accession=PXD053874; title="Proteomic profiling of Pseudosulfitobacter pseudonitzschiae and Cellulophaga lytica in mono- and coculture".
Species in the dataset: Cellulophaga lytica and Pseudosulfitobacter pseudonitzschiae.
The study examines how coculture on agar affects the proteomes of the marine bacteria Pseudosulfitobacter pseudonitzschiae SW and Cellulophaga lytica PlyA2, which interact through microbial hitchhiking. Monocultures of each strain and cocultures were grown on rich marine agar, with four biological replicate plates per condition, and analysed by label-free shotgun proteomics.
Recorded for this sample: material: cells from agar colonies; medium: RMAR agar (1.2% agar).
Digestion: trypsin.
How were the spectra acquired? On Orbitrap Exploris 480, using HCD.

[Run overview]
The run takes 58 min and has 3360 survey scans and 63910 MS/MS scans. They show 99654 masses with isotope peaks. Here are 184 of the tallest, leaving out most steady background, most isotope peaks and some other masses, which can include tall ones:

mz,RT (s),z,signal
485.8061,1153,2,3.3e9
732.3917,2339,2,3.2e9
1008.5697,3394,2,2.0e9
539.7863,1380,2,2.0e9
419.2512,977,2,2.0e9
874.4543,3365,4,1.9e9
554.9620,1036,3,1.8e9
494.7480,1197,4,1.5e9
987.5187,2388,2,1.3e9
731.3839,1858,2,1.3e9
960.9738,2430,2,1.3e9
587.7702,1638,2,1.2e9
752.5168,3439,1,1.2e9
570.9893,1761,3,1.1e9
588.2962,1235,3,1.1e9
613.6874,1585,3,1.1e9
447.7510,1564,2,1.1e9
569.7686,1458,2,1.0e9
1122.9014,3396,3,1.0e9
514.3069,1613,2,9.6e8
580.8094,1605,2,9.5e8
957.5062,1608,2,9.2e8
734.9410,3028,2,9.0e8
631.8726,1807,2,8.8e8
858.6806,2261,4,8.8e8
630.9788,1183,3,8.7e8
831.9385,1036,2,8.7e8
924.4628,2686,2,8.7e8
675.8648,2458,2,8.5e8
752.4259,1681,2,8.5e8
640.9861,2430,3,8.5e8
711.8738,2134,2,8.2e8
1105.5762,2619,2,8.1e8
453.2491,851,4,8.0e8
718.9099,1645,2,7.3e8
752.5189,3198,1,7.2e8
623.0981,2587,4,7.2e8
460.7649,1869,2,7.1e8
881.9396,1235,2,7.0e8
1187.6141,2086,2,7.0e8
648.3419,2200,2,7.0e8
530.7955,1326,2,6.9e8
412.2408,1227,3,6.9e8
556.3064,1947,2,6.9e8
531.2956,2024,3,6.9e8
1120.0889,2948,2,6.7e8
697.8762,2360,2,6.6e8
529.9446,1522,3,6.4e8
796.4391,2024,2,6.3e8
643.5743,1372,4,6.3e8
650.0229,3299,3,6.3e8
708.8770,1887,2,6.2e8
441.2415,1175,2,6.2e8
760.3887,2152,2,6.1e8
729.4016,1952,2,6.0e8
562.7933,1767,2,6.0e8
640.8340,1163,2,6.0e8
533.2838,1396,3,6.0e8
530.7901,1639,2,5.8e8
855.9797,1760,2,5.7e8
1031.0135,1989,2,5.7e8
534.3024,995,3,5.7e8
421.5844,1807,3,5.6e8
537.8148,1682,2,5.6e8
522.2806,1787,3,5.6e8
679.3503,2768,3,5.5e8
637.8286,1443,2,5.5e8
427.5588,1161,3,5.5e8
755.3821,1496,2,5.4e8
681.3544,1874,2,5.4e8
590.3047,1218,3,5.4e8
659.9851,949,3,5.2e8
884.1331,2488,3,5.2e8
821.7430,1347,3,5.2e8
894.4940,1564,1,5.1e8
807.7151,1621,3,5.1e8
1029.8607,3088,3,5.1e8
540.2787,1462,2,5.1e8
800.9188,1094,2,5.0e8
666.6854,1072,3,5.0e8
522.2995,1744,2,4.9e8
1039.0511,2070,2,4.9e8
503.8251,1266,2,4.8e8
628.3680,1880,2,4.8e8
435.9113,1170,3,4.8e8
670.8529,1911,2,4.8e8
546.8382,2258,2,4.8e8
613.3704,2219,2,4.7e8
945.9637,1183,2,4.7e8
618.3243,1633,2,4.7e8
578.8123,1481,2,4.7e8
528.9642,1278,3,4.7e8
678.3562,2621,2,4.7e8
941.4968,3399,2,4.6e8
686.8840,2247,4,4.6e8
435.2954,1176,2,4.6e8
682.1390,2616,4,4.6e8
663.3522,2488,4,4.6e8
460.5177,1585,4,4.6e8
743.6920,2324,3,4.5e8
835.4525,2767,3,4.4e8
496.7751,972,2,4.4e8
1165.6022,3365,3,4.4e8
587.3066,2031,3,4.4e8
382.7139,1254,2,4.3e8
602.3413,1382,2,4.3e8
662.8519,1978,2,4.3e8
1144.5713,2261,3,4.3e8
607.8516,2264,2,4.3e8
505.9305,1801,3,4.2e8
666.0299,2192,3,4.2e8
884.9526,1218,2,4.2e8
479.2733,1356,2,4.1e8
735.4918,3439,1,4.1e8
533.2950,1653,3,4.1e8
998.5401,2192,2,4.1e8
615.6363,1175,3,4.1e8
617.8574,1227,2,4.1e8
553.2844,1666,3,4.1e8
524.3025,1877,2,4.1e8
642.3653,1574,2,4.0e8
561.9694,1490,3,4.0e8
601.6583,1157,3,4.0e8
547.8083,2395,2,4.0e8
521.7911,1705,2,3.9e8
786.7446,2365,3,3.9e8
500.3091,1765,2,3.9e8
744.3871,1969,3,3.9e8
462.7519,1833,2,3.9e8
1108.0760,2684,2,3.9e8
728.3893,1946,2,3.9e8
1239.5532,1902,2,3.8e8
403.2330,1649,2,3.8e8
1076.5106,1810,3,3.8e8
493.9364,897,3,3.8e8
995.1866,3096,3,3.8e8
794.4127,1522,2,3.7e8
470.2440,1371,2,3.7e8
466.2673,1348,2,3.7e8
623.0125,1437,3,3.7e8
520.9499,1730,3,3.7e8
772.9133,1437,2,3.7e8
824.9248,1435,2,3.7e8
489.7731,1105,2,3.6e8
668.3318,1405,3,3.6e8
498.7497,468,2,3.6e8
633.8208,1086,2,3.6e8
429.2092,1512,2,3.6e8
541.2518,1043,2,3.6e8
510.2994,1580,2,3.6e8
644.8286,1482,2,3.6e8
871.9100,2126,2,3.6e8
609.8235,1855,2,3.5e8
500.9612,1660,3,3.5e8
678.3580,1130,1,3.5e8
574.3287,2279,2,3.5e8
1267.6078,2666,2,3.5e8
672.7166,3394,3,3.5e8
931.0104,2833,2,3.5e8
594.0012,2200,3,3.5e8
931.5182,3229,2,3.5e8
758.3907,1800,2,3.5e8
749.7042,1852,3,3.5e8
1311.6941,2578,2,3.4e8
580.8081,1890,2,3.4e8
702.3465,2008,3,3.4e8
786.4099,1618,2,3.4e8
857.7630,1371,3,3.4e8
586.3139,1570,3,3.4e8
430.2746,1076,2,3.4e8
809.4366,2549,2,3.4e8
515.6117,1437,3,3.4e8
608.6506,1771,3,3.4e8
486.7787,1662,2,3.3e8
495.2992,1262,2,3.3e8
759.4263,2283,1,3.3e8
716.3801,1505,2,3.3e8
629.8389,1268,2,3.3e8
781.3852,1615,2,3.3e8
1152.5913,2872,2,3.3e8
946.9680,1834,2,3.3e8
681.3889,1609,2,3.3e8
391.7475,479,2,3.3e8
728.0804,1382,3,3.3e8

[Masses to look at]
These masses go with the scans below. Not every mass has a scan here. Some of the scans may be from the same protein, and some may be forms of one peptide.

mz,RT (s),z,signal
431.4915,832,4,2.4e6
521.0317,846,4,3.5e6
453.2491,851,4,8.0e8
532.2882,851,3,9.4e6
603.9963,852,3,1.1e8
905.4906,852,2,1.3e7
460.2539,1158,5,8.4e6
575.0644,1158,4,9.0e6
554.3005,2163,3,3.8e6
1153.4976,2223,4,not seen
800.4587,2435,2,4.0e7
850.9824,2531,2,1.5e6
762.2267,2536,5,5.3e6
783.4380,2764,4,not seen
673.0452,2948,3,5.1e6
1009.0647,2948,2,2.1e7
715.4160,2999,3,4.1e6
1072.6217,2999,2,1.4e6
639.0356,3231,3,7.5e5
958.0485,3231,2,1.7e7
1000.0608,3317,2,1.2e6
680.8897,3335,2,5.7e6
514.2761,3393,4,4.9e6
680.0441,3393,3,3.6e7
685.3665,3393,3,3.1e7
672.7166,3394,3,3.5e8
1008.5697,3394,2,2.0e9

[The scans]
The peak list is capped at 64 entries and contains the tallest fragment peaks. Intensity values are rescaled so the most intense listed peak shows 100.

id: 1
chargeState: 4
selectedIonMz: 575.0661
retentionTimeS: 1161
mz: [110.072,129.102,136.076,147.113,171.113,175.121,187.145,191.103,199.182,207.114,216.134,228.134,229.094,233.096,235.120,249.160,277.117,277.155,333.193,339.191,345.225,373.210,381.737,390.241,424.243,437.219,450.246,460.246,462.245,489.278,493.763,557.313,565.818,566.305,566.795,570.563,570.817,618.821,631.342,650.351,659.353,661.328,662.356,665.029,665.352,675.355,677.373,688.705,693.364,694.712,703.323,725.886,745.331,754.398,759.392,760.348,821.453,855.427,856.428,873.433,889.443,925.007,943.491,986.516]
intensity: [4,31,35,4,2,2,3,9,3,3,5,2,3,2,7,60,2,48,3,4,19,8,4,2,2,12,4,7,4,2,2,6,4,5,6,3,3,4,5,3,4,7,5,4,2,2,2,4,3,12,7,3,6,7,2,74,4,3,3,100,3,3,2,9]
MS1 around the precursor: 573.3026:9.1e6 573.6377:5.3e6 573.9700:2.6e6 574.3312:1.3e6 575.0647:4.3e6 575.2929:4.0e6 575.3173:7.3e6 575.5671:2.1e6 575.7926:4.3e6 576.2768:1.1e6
Interpretation: SKPHLNIGTIGHVDHGKTTLTA
Certainty: good
Protein: Elongation factor Tu (tuf, F0RA37)
Assignments: 110.072 Imm-H; 191.103 y2; 216.134 b2; 339.191 b6^2+; 424.243 b8^2+; 450.246 b4; 570.563 prec-H2O^4+; 570.817 prec-H2O^4+ M+1; 618.821 y12^2+; 662.356 y19^3+; 665.352 b19^3+; 677.373 b6; 694.712 y20^3+; 725.886 y14^2+; 754.398 y15^2+; 943.491 y9

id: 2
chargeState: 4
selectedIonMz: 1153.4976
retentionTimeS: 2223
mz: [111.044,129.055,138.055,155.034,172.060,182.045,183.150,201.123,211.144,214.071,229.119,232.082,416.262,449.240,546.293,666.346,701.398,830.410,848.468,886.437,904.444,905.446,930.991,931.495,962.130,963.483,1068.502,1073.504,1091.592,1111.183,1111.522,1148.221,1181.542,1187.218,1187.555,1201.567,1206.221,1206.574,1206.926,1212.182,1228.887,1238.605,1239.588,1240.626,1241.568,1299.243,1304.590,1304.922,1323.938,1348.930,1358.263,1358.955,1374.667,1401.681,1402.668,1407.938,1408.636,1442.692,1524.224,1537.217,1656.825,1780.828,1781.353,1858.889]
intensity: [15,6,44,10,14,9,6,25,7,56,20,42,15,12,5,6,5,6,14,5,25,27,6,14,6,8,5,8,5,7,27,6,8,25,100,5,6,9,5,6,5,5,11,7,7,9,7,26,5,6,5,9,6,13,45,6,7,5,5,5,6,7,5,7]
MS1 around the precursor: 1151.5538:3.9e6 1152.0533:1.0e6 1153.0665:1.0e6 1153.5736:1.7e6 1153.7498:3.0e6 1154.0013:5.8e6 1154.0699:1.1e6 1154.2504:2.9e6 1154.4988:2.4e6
Interpretation: no peptide assigned

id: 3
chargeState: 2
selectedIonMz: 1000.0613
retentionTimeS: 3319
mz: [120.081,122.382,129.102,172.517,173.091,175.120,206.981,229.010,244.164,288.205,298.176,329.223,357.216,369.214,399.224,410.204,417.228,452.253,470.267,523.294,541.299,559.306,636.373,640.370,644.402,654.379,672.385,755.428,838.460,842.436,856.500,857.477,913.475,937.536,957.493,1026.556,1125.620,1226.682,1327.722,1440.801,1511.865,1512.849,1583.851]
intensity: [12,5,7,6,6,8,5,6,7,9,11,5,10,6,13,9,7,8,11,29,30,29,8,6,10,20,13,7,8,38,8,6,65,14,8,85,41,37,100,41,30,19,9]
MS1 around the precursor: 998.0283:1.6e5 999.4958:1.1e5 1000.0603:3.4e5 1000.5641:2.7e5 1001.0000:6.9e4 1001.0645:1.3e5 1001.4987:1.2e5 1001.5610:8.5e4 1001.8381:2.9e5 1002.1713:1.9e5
Interpretation: TTLTAAITTVLAN[-17.0265]AGLSELR
Certainty: fair
Protein: Elongation factor Tu (tuf, F0RA37), if the peptide is right
Assignments: 173.091 int. TA; 175.120 y1; 288.205 y2; 298.176 b3-H2O; 357.216 int. LTAA; 399.224 b4-H2O; 417.228 b4; 470.267 b5-H2O; 541.299 b6-H2O; 559.306 b6; 644.402 a7; 654.379 b7-H2O; 672.385 b7; 755.428 b8-H2O; 842.436 y8; 913.475 y9; 1026.556 y10; 1125.620 y11; 1226.682 y12; 1327.722 y13; 1440.801 y14; 1511.865 y15

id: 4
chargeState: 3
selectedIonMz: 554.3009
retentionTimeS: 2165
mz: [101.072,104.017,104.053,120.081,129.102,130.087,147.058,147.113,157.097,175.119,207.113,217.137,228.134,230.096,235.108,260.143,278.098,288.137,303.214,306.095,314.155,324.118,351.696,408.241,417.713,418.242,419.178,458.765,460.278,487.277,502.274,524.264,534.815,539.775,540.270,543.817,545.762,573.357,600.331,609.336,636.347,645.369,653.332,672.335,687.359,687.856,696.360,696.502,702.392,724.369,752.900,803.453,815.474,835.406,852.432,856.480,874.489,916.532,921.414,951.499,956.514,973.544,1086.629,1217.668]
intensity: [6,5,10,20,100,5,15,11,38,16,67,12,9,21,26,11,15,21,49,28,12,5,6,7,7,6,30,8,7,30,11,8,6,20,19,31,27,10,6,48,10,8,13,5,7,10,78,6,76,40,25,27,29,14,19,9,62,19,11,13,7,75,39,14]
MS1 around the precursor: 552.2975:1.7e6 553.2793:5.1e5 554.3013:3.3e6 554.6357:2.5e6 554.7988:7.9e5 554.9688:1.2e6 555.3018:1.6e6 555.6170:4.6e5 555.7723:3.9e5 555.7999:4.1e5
Interpretation: no confident match

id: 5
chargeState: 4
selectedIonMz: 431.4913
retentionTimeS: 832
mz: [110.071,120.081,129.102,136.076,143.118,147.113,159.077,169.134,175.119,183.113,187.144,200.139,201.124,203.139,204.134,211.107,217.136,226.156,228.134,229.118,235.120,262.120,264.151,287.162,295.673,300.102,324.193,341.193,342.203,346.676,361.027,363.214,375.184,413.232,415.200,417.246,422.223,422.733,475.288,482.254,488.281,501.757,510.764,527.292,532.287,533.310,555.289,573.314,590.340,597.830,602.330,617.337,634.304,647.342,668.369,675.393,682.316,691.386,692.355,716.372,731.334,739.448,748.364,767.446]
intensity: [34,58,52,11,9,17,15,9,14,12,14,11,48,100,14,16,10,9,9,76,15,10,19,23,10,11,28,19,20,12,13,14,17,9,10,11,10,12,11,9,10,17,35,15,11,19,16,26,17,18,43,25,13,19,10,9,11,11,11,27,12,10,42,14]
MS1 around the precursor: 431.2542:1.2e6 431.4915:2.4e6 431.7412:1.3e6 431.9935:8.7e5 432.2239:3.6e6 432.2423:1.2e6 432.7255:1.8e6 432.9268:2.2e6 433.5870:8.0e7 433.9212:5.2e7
Interpretation: KPHLNIGTIGHVDHGK
Certainty: firm
Protein: Elongation factor Tu (tuf, F0RA37)
Assignments: 110.071 Imm-H; 129.102 y1-H2O; 147.113 y1; 204.134 y2; 226.156 b2; 287.162 b5-NH3^2+; 295.673 b5^2+; 341.193 y3; 346.676 y6^2+; 363.214 b3; 375.184 y7^2+; 422.733 b8-NH3^2+; 482.254 y9^2+; 501.757 y10-H2O^2+; 510.764 y10^2+; 532.287 y15^3+; 555.289 y5; 573.314 b5-NH3; 590.340 b5; 692.355 y6

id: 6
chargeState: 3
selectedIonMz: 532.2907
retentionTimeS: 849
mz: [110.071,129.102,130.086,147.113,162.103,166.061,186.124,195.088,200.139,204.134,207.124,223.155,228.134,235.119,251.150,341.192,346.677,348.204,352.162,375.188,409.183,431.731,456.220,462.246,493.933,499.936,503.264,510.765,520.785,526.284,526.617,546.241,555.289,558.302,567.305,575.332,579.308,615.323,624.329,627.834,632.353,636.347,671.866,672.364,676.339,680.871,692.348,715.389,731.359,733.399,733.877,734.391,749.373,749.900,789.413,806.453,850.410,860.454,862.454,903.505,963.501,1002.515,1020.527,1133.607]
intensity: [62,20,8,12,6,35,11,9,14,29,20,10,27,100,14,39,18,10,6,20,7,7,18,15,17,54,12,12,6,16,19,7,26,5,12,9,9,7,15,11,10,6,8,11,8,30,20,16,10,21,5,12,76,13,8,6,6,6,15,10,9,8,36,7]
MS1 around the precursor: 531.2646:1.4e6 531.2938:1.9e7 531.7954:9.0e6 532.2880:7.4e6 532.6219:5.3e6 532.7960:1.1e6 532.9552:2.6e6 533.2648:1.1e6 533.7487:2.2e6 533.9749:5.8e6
Compared with scan 5, the neutral mass is about 128.09 Da lighter. Recurring here: scan 5's y1, y2, y3, y5, y6, y6^2+, y7^2+ and y10^2+. Moved by the same mass: scan 5's b5 to 462.246 (b4 here).
Interpretation: PHLNIGTIGHVDHGK
Certainty: good
Protein: Elongation factor Tu (tuf, F0RA37)
Assignments: 110.071 Imm-H; 129.102 y1-H2O; 130.086 y1-NH3; 147.113 y1; 186.124 y2-H2O; 195.088 int. GH; 200.139 int. LN-CO; 204.134 y2; 207.124 a2; 223.155 int. HL-CO; 228.134 int. LN; 235.119 b2; 251.150 int. HL; 341.192 y3; 346.677 y6^2+; 348.204 b3; 352.162 int. HVD; 375.188 y7^2+; 409.183 int. GHVD; 431.731 y8^2+; 456.220 y4; 462.246 b4; 499.936 y14^3+; 510.765 y10^2+; 520.785 b10^2+; 526.284 prec-H2O^3+; 526.617 prec-NH3^3+; 555.289 y5; 558.302 b5-NH3; 567.305 y11^2+; 575.332 b5; 615.323 b6-NH3; 624.329 y12^2+; 627.834 b12^2+; 632.353 b6; 671.866 y13-H2O^2+; 672.364 y13-H2O^2+ M+1; 680.871 y13^2+; 692.348 y6; 715.389 b7-H2O; 731.359 y7-H2O; 733.399 b7; 749.373 y7; 862.454 y8; 903.505 b9; 963.501 y9; 1002.515 y10-H2O; 1020.527 y10; 1133.607 y11

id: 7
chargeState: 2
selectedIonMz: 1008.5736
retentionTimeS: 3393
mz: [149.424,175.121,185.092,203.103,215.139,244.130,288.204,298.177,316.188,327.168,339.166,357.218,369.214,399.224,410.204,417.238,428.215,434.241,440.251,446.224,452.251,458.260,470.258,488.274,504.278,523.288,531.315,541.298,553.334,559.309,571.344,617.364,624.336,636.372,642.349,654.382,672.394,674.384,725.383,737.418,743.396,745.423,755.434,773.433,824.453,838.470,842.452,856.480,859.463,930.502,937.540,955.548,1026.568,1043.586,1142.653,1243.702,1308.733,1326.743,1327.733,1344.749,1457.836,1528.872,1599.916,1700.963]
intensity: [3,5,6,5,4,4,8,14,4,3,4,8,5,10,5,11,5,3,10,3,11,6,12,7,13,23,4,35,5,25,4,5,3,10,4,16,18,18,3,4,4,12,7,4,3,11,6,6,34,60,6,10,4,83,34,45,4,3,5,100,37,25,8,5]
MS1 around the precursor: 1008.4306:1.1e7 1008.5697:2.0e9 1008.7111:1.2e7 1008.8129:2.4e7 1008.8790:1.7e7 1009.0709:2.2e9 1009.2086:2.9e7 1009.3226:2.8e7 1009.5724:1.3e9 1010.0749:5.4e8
Interpretation: TTLTAAITTVLANAGLSELR
Certainty: firm
Protein: Elongation factor Tu (tuf, F0RA37)
Assignments: 175.121 y1; 185.092 b2-H2O; 203.103 b2; 215.139 int. TL; 244.130 int. TAA; 288.204 y2; 298.177 b3-H2O; 316.188 b3; 399.224 b4-H2O; 417.238 b4; 470.258 b5-H2O; 488.274 b5; 504.278 y4; 531.315 a6; 541.298 b6-H2O; 559.309 b6; 617.364 y5; 654.382 b7-H2O; 672.394 b7; 674.384 y6; 745.423 y7; 755.434 b8-H2O; 856.480 b9-H2O; 859.463 y8; 930.502 y9; 955.548 b10-H2O; 1026.568 y10-NH3; 1043.586 y10; 1142.653 y11; 1243.702 y12; 1326.743 y13-H2O; 1327.733 y13-NH3; 1344.749 y13; 1457.836 y14; 1528.872 y15; 1700.963 y17

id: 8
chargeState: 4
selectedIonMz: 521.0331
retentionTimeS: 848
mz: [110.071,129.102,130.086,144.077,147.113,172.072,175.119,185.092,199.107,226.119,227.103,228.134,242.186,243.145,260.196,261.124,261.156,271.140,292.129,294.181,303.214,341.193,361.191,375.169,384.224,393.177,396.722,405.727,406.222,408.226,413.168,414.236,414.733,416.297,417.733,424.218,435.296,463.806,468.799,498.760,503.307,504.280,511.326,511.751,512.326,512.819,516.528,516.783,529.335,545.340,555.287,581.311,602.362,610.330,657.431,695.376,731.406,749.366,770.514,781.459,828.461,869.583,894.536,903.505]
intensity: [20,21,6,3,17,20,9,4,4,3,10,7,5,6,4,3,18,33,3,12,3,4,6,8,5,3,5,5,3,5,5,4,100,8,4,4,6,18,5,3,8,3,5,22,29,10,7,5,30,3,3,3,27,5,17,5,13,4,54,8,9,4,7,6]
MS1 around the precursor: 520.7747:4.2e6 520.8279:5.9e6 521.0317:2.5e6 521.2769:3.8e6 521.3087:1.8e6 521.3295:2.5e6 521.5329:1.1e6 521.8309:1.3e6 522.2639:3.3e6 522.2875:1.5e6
Relative to scan 5, the neutral mass is about 358.17 Da heavier. Shared peaks include that scan's y1, y3 and y5.
Interpretation: DRSKPHLNIGTIGHVDHGK
Certainty: good
Protein: Elongation factor Tu (tuf, F0RA37)
Assignments: 110.071 Imm-H; 129.102 y1-H2O; 130.086 y1-NH3; 147.113 y1; 341.193 y3; 361.191 b6^2+; 417.733 b7^2+; 516.528 prec-H2O^4+; 516.783 prec-H2O^4+ M+1; 555.287 y5; 610.330 b11^2+; 695.376 b13^2+; 749.366 y7

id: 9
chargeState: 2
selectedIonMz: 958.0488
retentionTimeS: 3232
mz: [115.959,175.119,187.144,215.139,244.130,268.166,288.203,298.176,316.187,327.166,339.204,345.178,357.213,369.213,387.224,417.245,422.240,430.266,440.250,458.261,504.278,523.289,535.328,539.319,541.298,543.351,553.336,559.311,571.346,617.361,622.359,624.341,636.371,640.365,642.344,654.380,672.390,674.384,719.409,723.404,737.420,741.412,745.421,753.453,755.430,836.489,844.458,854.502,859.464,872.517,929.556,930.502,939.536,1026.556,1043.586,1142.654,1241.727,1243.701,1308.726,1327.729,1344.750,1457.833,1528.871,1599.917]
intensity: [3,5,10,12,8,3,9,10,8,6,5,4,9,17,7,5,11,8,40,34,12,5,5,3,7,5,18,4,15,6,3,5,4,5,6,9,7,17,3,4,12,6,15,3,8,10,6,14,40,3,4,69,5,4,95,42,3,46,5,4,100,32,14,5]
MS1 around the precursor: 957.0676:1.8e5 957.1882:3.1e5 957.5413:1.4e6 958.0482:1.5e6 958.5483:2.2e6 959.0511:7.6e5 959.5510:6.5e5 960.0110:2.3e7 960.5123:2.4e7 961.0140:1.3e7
Relative to scan 7, the neutral mass is about 101.05 Da lighter. The peaks in common include scan 7's y8, y9, y10, y11, y12, y13, y14 and y15. Moved by the same mass: that scan's b3 to 215.139 (b2 here), b4 to 316.187 (b3 here), b5 to 387.224 (b4 here), b6 to 458.261 (b5 here), b7 to 571.346 (b6 here).
Interpretation: TLTAAITTVLANAGLSELR
Certainty: firm
Protein: Elongation factor Tu (tuf, F0RA37)
Assignments: 175.119 y1; 187.144 a2; 215.139 b2; 244.130 int. TAA; 288.203 y2; 298.176 b3-H2O; 316.187 b3; 357.213 int. LTAA; 369.213 b4-H2O; 387.224 b4; 417.245 y3; 430.266 a5; 440.250 b5-H2O; 458.261 b5; 504.278 y4; 543.351 a6; 553.336 b6-H2O; 571.346 b6; 617.361 y5; 622.359 y12^2+; 654.380 b7-H2O; 672.390 b7; 674.384 y6; 745.421 y7; 755.430 b8-H2O; 854.502 b9-H2O; 859.464 y8; 872.517 b9; 930.502 y9; 1026.556 y10-NH3; 1043.586 y10; 1142.654 y11; 1243.701 y12; 1327.729 y13-NH3; 1344.750 y13; 1457.833 y14; 1528.871 y15; 1599.917 y16

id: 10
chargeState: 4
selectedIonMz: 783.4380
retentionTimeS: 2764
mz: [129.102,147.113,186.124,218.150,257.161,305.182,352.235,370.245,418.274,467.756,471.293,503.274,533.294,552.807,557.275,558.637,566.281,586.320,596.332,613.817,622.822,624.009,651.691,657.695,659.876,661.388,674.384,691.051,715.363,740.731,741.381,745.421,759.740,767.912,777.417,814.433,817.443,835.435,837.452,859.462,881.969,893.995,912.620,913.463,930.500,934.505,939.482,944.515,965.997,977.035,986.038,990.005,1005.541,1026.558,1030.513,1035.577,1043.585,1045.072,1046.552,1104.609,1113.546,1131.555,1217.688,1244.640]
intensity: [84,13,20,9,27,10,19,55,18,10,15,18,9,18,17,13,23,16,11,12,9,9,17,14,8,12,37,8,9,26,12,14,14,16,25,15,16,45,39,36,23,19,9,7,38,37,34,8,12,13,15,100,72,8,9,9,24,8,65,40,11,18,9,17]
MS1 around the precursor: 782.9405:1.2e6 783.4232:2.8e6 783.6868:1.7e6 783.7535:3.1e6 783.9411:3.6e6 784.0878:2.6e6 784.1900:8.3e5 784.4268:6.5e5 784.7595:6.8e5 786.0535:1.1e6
Against scan 7, this peptide measures about 1114.59 Da heavier. The peaks in common include scan 7's y6, y7, y8, y9 and y10.
Interpretation: IGTIGHVDHGKTTLTAAITTVLANAGLSELR
Certainty: good
Protein: Elongation factor Tu (tuf, F0RA37)
Assignments: 558.637 b17^3+; 596.332 b18^3+; 674.384 y6; 745.421 y7; 837.452 b17^2+; 859.462 y8; 893.995 b18^2+; 930.500 y9; 944.515 b19^2+; 986.038 b20-H2O^2+; 1026.558 y10-NH3; 1035.577 b21-H2O^2+; 1043.585 y10

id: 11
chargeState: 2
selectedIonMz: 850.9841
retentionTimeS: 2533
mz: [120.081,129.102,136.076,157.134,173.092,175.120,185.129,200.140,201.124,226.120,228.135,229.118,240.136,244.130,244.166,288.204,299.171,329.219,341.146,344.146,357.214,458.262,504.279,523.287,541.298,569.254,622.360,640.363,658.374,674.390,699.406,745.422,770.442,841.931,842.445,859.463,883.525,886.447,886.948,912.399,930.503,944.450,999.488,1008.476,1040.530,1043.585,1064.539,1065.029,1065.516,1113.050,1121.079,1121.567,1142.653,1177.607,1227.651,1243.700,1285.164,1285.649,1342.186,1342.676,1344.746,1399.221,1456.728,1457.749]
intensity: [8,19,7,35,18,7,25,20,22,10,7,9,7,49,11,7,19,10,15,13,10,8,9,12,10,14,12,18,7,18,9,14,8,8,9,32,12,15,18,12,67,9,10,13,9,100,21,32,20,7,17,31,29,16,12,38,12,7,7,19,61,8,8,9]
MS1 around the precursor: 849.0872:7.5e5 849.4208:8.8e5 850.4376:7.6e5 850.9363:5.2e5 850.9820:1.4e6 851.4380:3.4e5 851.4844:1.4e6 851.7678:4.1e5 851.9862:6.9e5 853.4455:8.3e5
Against scan 9, the neutral mass is about 214.13 Da lighter. The peaks in common include that scan's y7, y8, y9, y10, y11, y12, y12^2+ and y13. Shifted by that mass: scan 9's b4 to 173.092 (b2 here), b5 to 244.130 (b3 here), b6 to 357.214 (b4 here), b7 to 458.262 (b5 here), b9 to 658.374 (b7 here).
Interpretation: TAAITTVLANAGLSELR
Certainty: firm
Protein: Elongation factor Tu (tuf, F0RA37)
Assignments: 157.134 int. AI-CO; 173.092 b2; 175.120 y1; 185.129 int. AI; 201.124 int. TV; 226.120 b3-H2O; 244.130 b3; 288.204 y2; 299.171 int. LAN; 329.219 a4; 357.214 b4; 458.262 b5; 504.279 y4; 541.298 b6-H2O; 622.360 y12^2+; 640.363 b7-H2O; 658.374 b7; 674.390 y6; 745.422 y7; 842.445 y8-NH3; 859.463 y8; 930.503 y9; 1043.585 y10; 1142.653 y11; 1243.700 y12; 1344.746 y13

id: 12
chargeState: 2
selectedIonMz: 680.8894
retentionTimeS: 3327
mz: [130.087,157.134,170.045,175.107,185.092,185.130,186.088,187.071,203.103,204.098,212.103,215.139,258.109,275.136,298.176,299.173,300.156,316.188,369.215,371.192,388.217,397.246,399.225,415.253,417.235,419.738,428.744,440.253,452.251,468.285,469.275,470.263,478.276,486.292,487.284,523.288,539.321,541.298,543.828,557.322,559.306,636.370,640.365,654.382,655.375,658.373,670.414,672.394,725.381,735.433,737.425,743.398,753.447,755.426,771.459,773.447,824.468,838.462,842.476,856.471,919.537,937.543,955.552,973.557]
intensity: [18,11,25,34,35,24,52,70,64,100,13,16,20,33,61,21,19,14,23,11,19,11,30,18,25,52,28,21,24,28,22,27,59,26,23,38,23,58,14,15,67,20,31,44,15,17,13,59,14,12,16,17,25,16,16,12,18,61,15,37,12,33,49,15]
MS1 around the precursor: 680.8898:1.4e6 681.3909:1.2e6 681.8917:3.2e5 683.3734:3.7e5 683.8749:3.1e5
Against scan 7, the neutral mass is about 655.37 Da lighter. The peaks in common include scan 7's b2, b3, b4, b6 and b7. Moved by the same mass: scan 7's y8 to 204.098 (y2 here), y9 to 275.136 (y3 here), y10 to 388.217 (y4 here), y11 to 487.284 (y5 here).
Interpretation: TTLTAAITTVLANA
Certainty: firm
Protein: Elongation factor Tu (tuf, F0RA37)
Assignments: 157.134 int. AI-CO; 175.107 a2; 185.092 b2-H2O; 185.130 int. AI; 186.088 y2-H2O; 187.071 y2-NH3; 203.103 b2; 204.098 y2; 215.139 int. TL; 258.109 y3-NH3; 275.136 y3; 298.176 b3-H2O; 299.173 int. LAN; 316.188 b3; 371.192 y4-NH3; 388.217 y4; 399.225 b4-H2O; 415.253 int. ITTV; 417.235 b4; 470.263 b5-H2O; 487.284 y5; 541.298 b6-H2O; 559.306 b6; 654.382 b7-H2O; 672.394 b7; 755.426 b8-H2O; 773.447 b8; 856.471 b9-H2O; 955.552 b10-H2O; 973.557 b10

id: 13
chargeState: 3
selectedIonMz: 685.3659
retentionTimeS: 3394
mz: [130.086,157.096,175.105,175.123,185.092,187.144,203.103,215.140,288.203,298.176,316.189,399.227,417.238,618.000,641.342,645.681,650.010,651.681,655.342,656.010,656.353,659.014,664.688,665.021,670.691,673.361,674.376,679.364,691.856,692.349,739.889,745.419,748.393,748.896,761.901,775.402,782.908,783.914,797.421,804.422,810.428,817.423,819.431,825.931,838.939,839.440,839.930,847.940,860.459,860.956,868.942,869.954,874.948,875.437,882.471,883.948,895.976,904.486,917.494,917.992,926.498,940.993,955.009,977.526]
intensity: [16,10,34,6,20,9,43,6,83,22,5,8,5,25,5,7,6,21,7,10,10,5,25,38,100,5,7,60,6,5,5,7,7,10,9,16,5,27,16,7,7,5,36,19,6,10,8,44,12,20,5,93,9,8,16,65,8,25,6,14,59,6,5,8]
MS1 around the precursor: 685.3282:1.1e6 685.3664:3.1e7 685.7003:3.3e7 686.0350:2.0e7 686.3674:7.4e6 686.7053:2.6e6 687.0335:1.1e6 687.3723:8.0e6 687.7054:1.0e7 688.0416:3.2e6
Interpretation: unidentified

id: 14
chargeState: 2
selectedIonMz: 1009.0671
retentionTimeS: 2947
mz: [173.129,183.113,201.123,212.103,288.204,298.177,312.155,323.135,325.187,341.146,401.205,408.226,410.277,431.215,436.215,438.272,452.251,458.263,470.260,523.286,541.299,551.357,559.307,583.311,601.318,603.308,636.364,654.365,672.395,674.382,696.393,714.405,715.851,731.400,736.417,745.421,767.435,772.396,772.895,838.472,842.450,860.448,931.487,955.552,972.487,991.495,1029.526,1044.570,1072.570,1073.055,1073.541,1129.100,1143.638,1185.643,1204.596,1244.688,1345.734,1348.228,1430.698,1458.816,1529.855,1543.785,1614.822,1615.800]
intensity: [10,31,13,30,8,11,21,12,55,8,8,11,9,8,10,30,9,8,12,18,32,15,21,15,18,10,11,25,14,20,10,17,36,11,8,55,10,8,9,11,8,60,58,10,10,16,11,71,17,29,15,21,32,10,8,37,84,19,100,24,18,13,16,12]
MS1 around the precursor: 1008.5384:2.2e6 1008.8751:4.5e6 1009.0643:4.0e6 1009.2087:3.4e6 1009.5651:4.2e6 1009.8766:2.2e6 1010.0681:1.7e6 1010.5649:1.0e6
Compared with scan 7, the neutral mass is about 0.99 Da heavier. The peaks in common include scan 7's b6, b7, y2, y6 and y7. Shifted by that mass: that scan's y8 to 860.448, y9 to 931.487, y10 to 1044.570, y11 to 1143.638, y12 to 1244.688.
Interpretation: TTLTAAITTVLAN[+0.9840]AGLSELR
Certainty: firm
Protein: Elongation factor Tu (tuf, F0RA37)
Assignments: 173.129 int. TV-CO; 183.113 int. TV-H2O; 201.123 int. TV; 288.204 y2; 298.177 b3-H2O; 470.260 b5-H2O; 541.299 b6-H2O; 559.307 b6; 672.395 b7; 674.382 y6; 745.421 y7; 860.448 y8; 931.487 y9; 955.552 b10-H2O; 1044.570 y10; 1143.638 y11; 1244.688 y12; 1345.734 y13; 1458.816 y14; 1529.855 y15

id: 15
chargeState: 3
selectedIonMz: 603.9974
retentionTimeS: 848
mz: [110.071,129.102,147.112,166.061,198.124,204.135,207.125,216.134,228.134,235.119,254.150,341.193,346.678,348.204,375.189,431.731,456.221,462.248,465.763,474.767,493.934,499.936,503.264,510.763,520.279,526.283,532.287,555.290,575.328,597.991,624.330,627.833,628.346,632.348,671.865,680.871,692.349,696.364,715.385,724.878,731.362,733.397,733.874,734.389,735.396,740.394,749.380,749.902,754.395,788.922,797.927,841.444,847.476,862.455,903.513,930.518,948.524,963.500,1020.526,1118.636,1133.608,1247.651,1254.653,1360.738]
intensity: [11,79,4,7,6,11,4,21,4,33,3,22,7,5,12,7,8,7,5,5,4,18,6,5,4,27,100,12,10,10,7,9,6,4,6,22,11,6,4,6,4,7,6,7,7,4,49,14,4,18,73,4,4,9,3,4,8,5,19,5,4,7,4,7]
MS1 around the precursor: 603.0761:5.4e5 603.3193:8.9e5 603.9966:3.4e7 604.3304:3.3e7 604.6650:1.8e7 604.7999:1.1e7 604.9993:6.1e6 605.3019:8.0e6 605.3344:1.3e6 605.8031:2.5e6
Relative to scan 5, the neutral mass is about 87.03 Da heavier. Shared peaks include that scan's y2, y3, y5, y6, y6^2+, y7^2+, y10^2+ and y15^3+.
Interpretation: SKPHLNIGTIGHVDHGK
Certainty: firm
Protein: Elongation factor Tu (tuf, F0RA37)
Assignments: 110.071 Imm-H; 129.102 y1-H2O; 147.112 y1; 198.124 b2-H2O; 204.135 y2; 207.125 int. PH-CO; 216.134 b2; 228.134 int. LN; 235.119 int. PH; 341.193 y3; 346.678 y6^2+; 348.204 int. PHL; 375.189 y7^2+; 431.731 y8^2+; 456.221 y4; 462.248 int. PHLN; 465.763 b9-H2O^2+; 474.767 b9^2+; 499.936 y14^3+; 510.763 y10^2+; 532.287 y15^3+; 555.290 y5; 575.328 int. PHLNI; 597.991 prec-H2O^3+; 624.330 y12^2+; 628.346 b12^2+; 632.348 int. PHLNIG; 671.865 y13-H2O^2+; 680.871 y13^2+; 692.349 y6; 731.362 y7-H2O; 735.396 b14^2+; 740.394 y14-H2O^2+; 788.922 y15-H2O^2+; 797.927 y15^2+; 847.476 b8; 862.455 y8; 930.518 b9-H2O; 948.524 b9; 963.500 y9; 1020.526 y10; 1118.636 b11; 1133.608 y11; 1247.651 y12; 1360.738 y13

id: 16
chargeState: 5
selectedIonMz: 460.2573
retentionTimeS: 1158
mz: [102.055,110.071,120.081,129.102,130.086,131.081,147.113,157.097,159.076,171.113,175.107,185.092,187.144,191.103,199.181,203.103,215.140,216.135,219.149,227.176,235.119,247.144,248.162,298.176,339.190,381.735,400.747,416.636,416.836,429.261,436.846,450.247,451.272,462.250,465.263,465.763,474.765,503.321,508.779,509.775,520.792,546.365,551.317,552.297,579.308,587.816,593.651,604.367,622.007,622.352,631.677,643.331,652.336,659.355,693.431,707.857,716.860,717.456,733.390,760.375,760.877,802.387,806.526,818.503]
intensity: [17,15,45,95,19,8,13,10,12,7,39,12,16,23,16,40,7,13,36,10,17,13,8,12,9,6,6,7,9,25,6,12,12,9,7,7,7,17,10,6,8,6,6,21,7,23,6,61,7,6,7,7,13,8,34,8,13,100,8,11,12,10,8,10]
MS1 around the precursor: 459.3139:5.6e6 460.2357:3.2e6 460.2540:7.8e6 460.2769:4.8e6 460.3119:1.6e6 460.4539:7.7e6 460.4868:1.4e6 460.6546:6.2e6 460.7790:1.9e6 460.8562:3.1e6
Interpretation: SKPHLNIGTIGHVDHGKTTLTA
Certainty: tentative
Protein: Elongation factor Tu (tuf, F0RA37), if the peptide is right
Assignments: 110.071 Imm-H; 157.097 b3^2+; 191.103 y2; 216.135 b2; 339.190 b6^2+; 450.247 b4; 465.763 b9-H2O^2+; 474.765 b9^2+; 631.677 b18^3+

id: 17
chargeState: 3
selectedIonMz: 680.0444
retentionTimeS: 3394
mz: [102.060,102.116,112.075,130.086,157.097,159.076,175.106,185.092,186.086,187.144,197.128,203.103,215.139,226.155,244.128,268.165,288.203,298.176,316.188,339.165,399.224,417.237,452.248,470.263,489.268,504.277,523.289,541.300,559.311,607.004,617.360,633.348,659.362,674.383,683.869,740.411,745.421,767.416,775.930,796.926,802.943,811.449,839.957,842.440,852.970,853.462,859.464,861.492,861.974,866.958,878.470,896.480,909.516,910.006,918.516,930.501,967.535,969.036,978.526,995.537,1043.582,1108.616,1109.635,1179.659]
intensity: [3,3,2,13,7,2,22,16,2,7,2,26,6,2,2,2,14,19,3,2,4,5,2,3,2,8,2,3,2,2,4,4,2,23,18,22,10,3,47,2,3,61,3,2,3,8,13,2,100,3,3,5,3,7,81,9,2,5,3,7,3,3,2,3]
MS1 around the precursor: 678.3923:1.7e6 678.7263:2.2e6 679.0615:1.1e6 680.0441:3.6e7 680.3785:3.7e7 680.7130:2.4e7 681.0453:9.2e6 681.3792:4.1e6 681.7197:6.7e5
Interpretation: unassigned

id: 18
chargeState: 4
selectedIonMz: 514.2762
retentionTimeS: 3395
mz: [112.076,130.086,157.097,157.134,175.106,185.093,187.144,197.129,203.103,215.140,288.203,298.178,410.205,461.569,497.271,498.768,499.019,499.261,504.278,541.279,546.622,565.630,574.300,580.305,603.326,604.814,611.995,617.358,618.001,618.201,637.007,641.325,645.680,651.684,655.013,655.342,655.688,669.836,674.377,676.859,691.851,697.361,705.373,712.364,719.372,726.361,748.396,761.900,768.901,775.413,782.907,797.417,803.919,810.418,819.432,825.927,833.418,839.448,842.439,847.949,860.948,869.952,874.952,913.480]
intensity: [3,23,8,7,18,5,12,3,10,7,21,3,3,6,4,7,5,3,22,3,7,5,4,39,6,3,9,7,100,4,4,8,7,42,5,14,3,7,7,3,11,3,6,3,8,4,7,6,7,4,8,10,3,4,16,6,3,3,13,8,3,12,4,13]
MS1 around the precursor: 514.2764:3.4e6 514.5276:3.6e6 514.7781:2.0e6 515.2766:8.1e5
Interpretation: no reliable match

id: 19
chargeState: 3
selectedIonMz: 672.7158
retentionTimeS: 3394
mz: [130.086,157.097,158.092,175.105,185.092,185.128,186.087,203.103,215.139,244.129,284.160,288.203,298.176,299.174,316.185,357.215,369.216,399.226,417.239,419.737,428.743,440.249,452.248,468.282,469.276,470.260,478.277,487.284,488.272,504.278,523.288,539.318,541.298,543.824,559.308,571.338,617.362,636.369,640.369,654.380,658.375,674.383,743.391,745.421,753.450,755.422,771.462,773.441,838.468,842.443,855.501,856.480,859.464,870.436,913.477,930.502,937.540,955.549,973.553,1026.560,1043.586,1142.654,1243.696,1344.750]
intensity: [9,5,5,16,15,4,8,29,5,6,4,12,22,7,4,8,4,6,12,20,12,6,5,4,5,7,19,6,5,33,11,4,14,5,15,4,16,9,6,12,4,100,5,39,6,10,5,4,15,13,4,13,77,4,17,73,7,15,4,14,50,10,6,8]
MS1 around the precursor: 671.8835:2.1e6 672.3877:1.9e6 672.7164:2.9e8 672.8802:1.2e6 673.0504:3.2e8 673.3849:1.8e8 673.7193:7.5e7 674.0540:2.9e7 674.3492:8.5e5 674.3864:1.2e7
The same neutral mass as scan 7, in a different charge state and at about the same time. Shared peaks include scan 7's y6, y7, y8, y9, y10, y11, y12 and y13.
Interpretation: TTLTAAITTVLANAGLSELR
Certainty: firm
Protein: Elongation factor Tu (tuf, F0RA37)
Assignments: 158.092 y1-NH3; 175.105 a2; 185.092 b2-H2O; 185.128 int. AI; 186.087 int. AN; 203.103 b2; 215.139 int. TL; 244.129 y4-NH3^2+; 288.203 y2; 298.176 b3-H2O; 299.174 int. LAN; 316.185 b3; 357.215 int. LTAA; 399.226 b4-H2O; 417.239 b4; 470.260 b5-H2O; 488.272 b5; 504.278 y4; 541.298 b6-H2O; 559.308 b6; 617.362 y5; 654.380 b7-H2O; 674.383 y6; 745.421 y7; 773.441 b8; 842.443 y8-NH3; 856.480 b9-H2O; 859.464 y8; 913.477 y9-NH3; 930.502 y9; 955.549 b10-H2O; 973.553 b10; 1026.560 y10-NH3; 1043.586 y10; 1142.654 y11; 1243.696 y12; 1344.750 y13

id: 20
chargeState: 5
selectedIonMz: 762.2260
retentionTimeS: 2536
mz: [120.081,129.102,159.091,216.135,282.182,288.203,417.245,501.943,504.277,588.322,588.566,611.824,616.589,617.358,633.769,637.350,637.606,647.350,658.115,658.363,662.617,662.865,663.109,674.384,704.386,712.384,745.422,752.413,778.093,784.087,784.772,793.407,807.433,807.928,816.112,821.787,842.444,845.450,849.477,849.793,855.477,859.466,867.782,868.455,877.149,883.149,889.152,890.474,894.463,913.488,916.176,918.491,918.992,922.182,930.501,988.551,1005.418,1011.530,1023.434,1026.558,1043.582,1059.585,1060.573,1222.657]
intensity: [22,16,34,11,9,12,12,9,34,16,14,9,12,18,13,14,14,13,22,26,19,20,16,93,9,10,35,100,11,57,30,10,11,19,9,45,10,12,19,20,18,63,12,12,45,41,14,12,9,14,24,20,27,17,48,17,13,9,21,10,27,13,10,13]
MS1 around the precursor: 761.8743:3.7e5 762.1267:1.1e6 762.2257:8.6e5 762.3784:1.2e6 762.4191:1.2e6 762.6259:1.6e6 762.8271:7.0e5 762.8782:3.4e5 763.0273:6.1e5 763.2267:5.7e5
Relative to scan 10, the neutral mass is about 676.37 Da heavier. The peaks in common include scan 10's y6, y7, y8, y9 and y10. Shifted by that mass, divided by the ion's charge: that scan's b17^3+ to 784.087 (b23^3+ here), b18^3+ to 821.787 (b24^3+ here).
Interpretation: SKPHLNIGTIGHVDHGKTTLTAAITTVLANAGLSELR
Certainty: good
Protein: Elongation factor Tu (tuf, F0RA37)
Assignments: 216.135 b2; 288.203 y2; 417.245 y3; 504.277 y4; 617.358 y5; 674.384 y6; 745.422 y7; 784.087 b23^3+; 821.787 b24^3+; 842.444 y8-NH3; 855.477 b25^3+; 859.466 y8; 889.152 b26^3+; 916.176 y27^3+; 922.182 b27^3+; 930.501 y9; 1026.558 y10-NH3; 1043.582 y10

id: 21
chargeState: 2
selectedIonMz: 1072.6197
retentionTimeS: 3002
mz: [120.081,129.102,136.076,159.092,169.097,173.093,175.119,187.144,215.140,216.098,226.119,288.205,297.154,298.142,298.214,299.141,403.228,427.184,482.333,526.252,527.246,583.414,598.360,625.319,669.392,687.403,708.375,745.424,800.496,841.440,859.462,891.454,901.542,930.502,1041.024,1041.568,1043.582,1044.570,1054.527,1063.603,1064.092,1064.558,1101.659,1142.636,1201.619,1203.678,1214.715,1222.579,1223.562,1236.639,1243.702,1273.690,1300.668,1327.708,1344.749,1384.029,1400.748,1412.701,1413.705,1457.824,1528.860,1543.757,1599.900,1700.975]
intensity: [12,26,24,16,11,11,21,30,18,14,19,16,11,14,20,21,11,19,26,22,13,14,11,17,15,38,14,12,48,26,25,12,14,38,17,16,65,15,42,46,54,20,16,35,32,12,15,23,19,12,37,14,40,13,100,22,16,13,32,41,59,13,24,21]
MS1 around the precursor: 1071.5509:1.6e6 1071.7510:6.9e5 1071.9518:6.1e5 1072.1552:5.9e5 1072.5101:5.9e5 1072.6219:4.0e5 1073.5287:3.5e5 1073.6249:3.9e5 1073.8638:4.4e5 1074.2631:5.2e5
Compared with scan 7, this peptide measures about 128.09 Da heavier. Shared peaks include that scan's y9, y10, y11, y12, y13, y14, y15 and y17. Moved by the same mass: that scan's b6 to 687.403 (b7 here), b7 to 800.496 (b8 here).
Interpretation: KTTLTAAITTVLANAGLSELR
Certainty: firm
Protein: Elongation factor Tu (tuf, F0RA37)
Assignments: 173.093 int. TA; 175.119 y1; 187.144 int. TL-CO; 215.140 int. TL; 288.205 y2; 598.360 b6-H2O; 669.392 b7-H2O; 687.403 b7; 745.424 y7; 800.496 b8; 841.440 y8-H2O; 859.462 y8; 901.542 b9; 930.502 y9; 1043.582 y10; 1063.603 prec-H2O^2+; 1064.092 prec-NH3^2+; 1101.659 b11; 1142.636 y11; 1214.715 b12; 1243.702 y12; 1327.708 y13-NH3; 1344.749 y13; 1457.824 y14; 1528.860 y15; 1599.900 y16; 1700.975 y17

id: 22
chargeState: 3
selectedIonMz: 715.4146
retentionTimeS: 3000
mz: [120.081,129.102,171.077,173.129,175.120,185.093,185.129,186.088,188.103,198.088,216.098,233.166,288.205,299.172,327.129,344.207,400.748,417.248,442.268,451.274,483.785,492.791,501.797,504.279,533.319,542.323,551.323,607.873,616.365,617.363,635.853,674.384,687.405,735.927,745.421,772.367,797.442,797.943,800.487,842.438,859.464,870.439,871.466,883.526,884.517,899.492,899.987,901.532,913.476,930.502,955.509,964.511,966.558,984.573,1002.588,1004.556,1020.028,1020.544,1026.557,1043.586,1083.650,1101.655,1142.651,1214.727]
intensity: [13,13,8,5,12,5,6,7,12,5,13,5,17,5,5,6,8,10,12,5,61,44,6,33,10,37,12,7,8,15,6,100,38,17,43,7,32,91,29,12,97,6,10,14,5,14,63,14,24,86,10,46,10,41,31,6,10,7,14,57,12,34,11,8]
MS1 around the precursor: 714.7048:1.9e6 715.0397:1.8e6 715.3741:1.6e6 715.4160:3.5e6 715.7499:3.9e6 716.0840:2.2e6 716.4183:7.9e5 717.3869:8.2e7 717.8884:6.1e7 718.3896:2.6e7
Same neutral mass as scan 21, at another charge and at about the same time. Recurring here: scan 21's b12, y1, y2, y7, y8, y9, y10 and y11.
Interpretation: KTTLTAAITTVLANAGLSELR
Certainty: firm
Protein: Elongation factor Tu (tuf, F0RA37)
Assignments: 175.120 y1; 185.129 int. AI; 186.088 int. AN; 288.205 y2; 299.172 int. LAN; 344.207 b7^2+; 400.748 b8^2+; 417.248 y3; 442.268 b9-H2O^2+; 451.274 b9^2+; 492.791 b10-H2O^2+; 501.797 b10^2+; 504.279 y4; 542.323 b11-H2O^2+; 551.323 b11^2+; 607.873 b12^2+; 616.365 b6; 617.363 y5; 674.384 y6; 687.405 b7; 735.927 b15^2+; 745.421 y7; 800.487 b8; 842.438 y8-NH3; 859.464 y8; 883.526 b9-H2O; 884.517 b9-NH3; 901.532 b9; 913.476 y9-NH3; 930.502 y9; 984.573 b10-H2O; 1002.588 b10; 1026.557 y10-NH3; 1043.586 y10; 1083.650 b11-H2O; 1101.655 b11; 1142.651 y11; 1214.727 b12

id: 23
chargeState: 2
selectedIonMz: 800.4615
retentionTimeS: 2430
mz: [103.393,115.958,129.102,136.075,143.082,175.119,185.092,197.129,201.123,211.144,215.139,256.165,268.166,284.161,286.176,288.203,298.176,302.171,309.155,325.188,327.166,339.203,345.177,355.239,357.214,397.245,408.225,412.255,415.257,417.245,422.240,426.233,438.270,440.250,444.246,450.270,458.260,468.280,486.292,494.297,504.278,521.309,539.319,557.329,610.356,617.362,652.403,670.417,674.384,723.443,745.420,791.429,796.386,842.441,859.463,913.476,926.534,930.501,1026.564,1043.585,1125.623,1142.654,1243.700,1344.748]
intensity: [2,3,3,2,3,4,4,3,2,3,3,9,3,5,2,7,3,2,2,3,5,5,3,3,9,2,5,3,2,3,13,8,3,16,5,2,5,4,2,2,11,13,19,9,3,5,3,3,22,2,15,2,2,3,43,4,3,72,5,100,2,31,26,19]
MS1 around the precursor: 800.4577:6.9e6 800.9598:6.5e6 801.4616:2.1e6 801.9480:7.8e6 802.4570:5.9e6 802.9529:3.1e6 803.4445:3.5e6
Against scan 11, this peptide measures about 101.05 Da lighter. Shared peaks include scan 11's y6, y7, y8, y9, y10, y11, y12 and y13. Moved by the same mass: scan 11's b3 to 143.082 (b2 here), b4 to 256.165 (b3 here), b5 to 357.214 (b4 here), b7 to 557.329 (b6 here).
Interpretation: AAITTVLANAGLSELR
Certainty: firm
Protein: Elongation factor Tu (tuf, F0RA37)
Assignments: 143.082 b2; 175.119 y1; 197.129 int. IT-H2O; 201.123 int. TV; 215.139 int. IT; 256.165 b3; 268.166 int. AIT-H2O; 284.161 int. TTV-H2O; 286.176 int. AIT; 288.203 y2; 302.171 int. TTV; 339.203 b4-H2O; 357.214 b4; 415.257 int. ITTV; 417.245 y3; 440.250 b5-H2O; 458.260 b5; 504.278 y4; 539.319 b6-H2O; 557.329 b6; 617.362 y5; 652.403 b7-H2O; 670.417 b7; 674.384 y6; 723.443 b8-H2O; 745.420 y7; 842.441 y8-NH3; 859.463 y8; 913.476 y9-NH3; 926.534 b10; 930.501 y9; 1026.564 y10-NH3; 1043.585 y10; 1125.623 y11-NH3; 1142.654 y11; 1243.700 y12; 1344.748 y13

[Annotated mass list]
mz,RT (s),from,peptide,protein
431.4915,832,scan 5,KPHLNIGTIGHVDHGK,tuf
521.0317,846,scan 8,DRSKPHLNIGTIGHVDHGK,tuf
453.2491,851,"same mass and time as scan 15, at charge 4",SKPHLNIGTIGHVDHGK,tuf
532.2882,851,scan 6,PHLNIGTIGHVDHGK,tuf
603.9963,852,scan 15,SKPHLNIGTIGHVDHGK,tuf
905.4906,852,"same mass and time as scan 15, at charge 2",SKPHLNIGTIGHVDHGK,tuf
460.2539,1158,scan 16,SKPHLNIGTIGHVDHGKTTLTA (only a guess),"tuf, if the peptide is right"
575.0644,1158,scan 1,SKPHLNIGTIGHVDHGKTTLTA,tuf
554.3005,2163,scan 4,not assigned,-
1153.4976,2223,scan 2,not assigned,-
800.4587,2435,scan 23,AAITTVLANAGLSELR,tuf
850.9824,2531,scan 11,TAAITTVLANAGLSELR,tuf
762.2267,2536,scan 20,SKPHLNIGTIGHVDHGKTTLTAAITTVLANAGLSELR,tuf
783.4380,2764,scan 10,IGTIGHVDHGKTTLTAAITTVLANAGLSELR,tuf
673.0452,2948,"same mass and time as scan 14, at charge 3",TTLTAAITTVLAN[+0.9840]AGLSELR,tuf
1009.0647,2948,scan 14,TTLTAAITTVLAN[+0.9840]AGLSELR,tuf
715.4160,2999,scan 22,KTTLTAAITTVLANAGLSELR,tuf
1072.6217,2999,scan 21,KTTLTAAITTVLANAGLSELR,tuf
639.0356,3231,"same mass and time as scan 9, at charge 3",TLTAAITTVLANAGLSELR,tuf
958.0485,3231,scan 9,TLTAAITTVLANAGLSELR,tuf
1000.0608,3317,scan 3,TTLTAAITTVLAN[-17.0265]AGLSELR (uncertain),"tuf, if the peptide is right"
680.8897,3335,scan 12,TTLTAAITTVLANA,tuf
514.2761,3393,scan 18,not assigned,-
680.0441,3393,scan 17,not assigned,-
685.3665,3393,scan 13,not assigned,-
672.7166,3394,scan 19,TTLTAAITTVLANAGLSELR,tuf
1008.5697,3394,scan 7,TTLTAAITTVLANAGLSELR,tuf

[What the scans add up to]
- Scans 1, 5, 6, 7, 8, 9, 10, 11, 12, 14, 15, 19, 20, 21, 22 and 23: 13 peptides of Elongation factor Tu (tuf, F0RA37). These scans cover residues 7-45 of its 395 residues. Scans 3 and 16 may belong here too.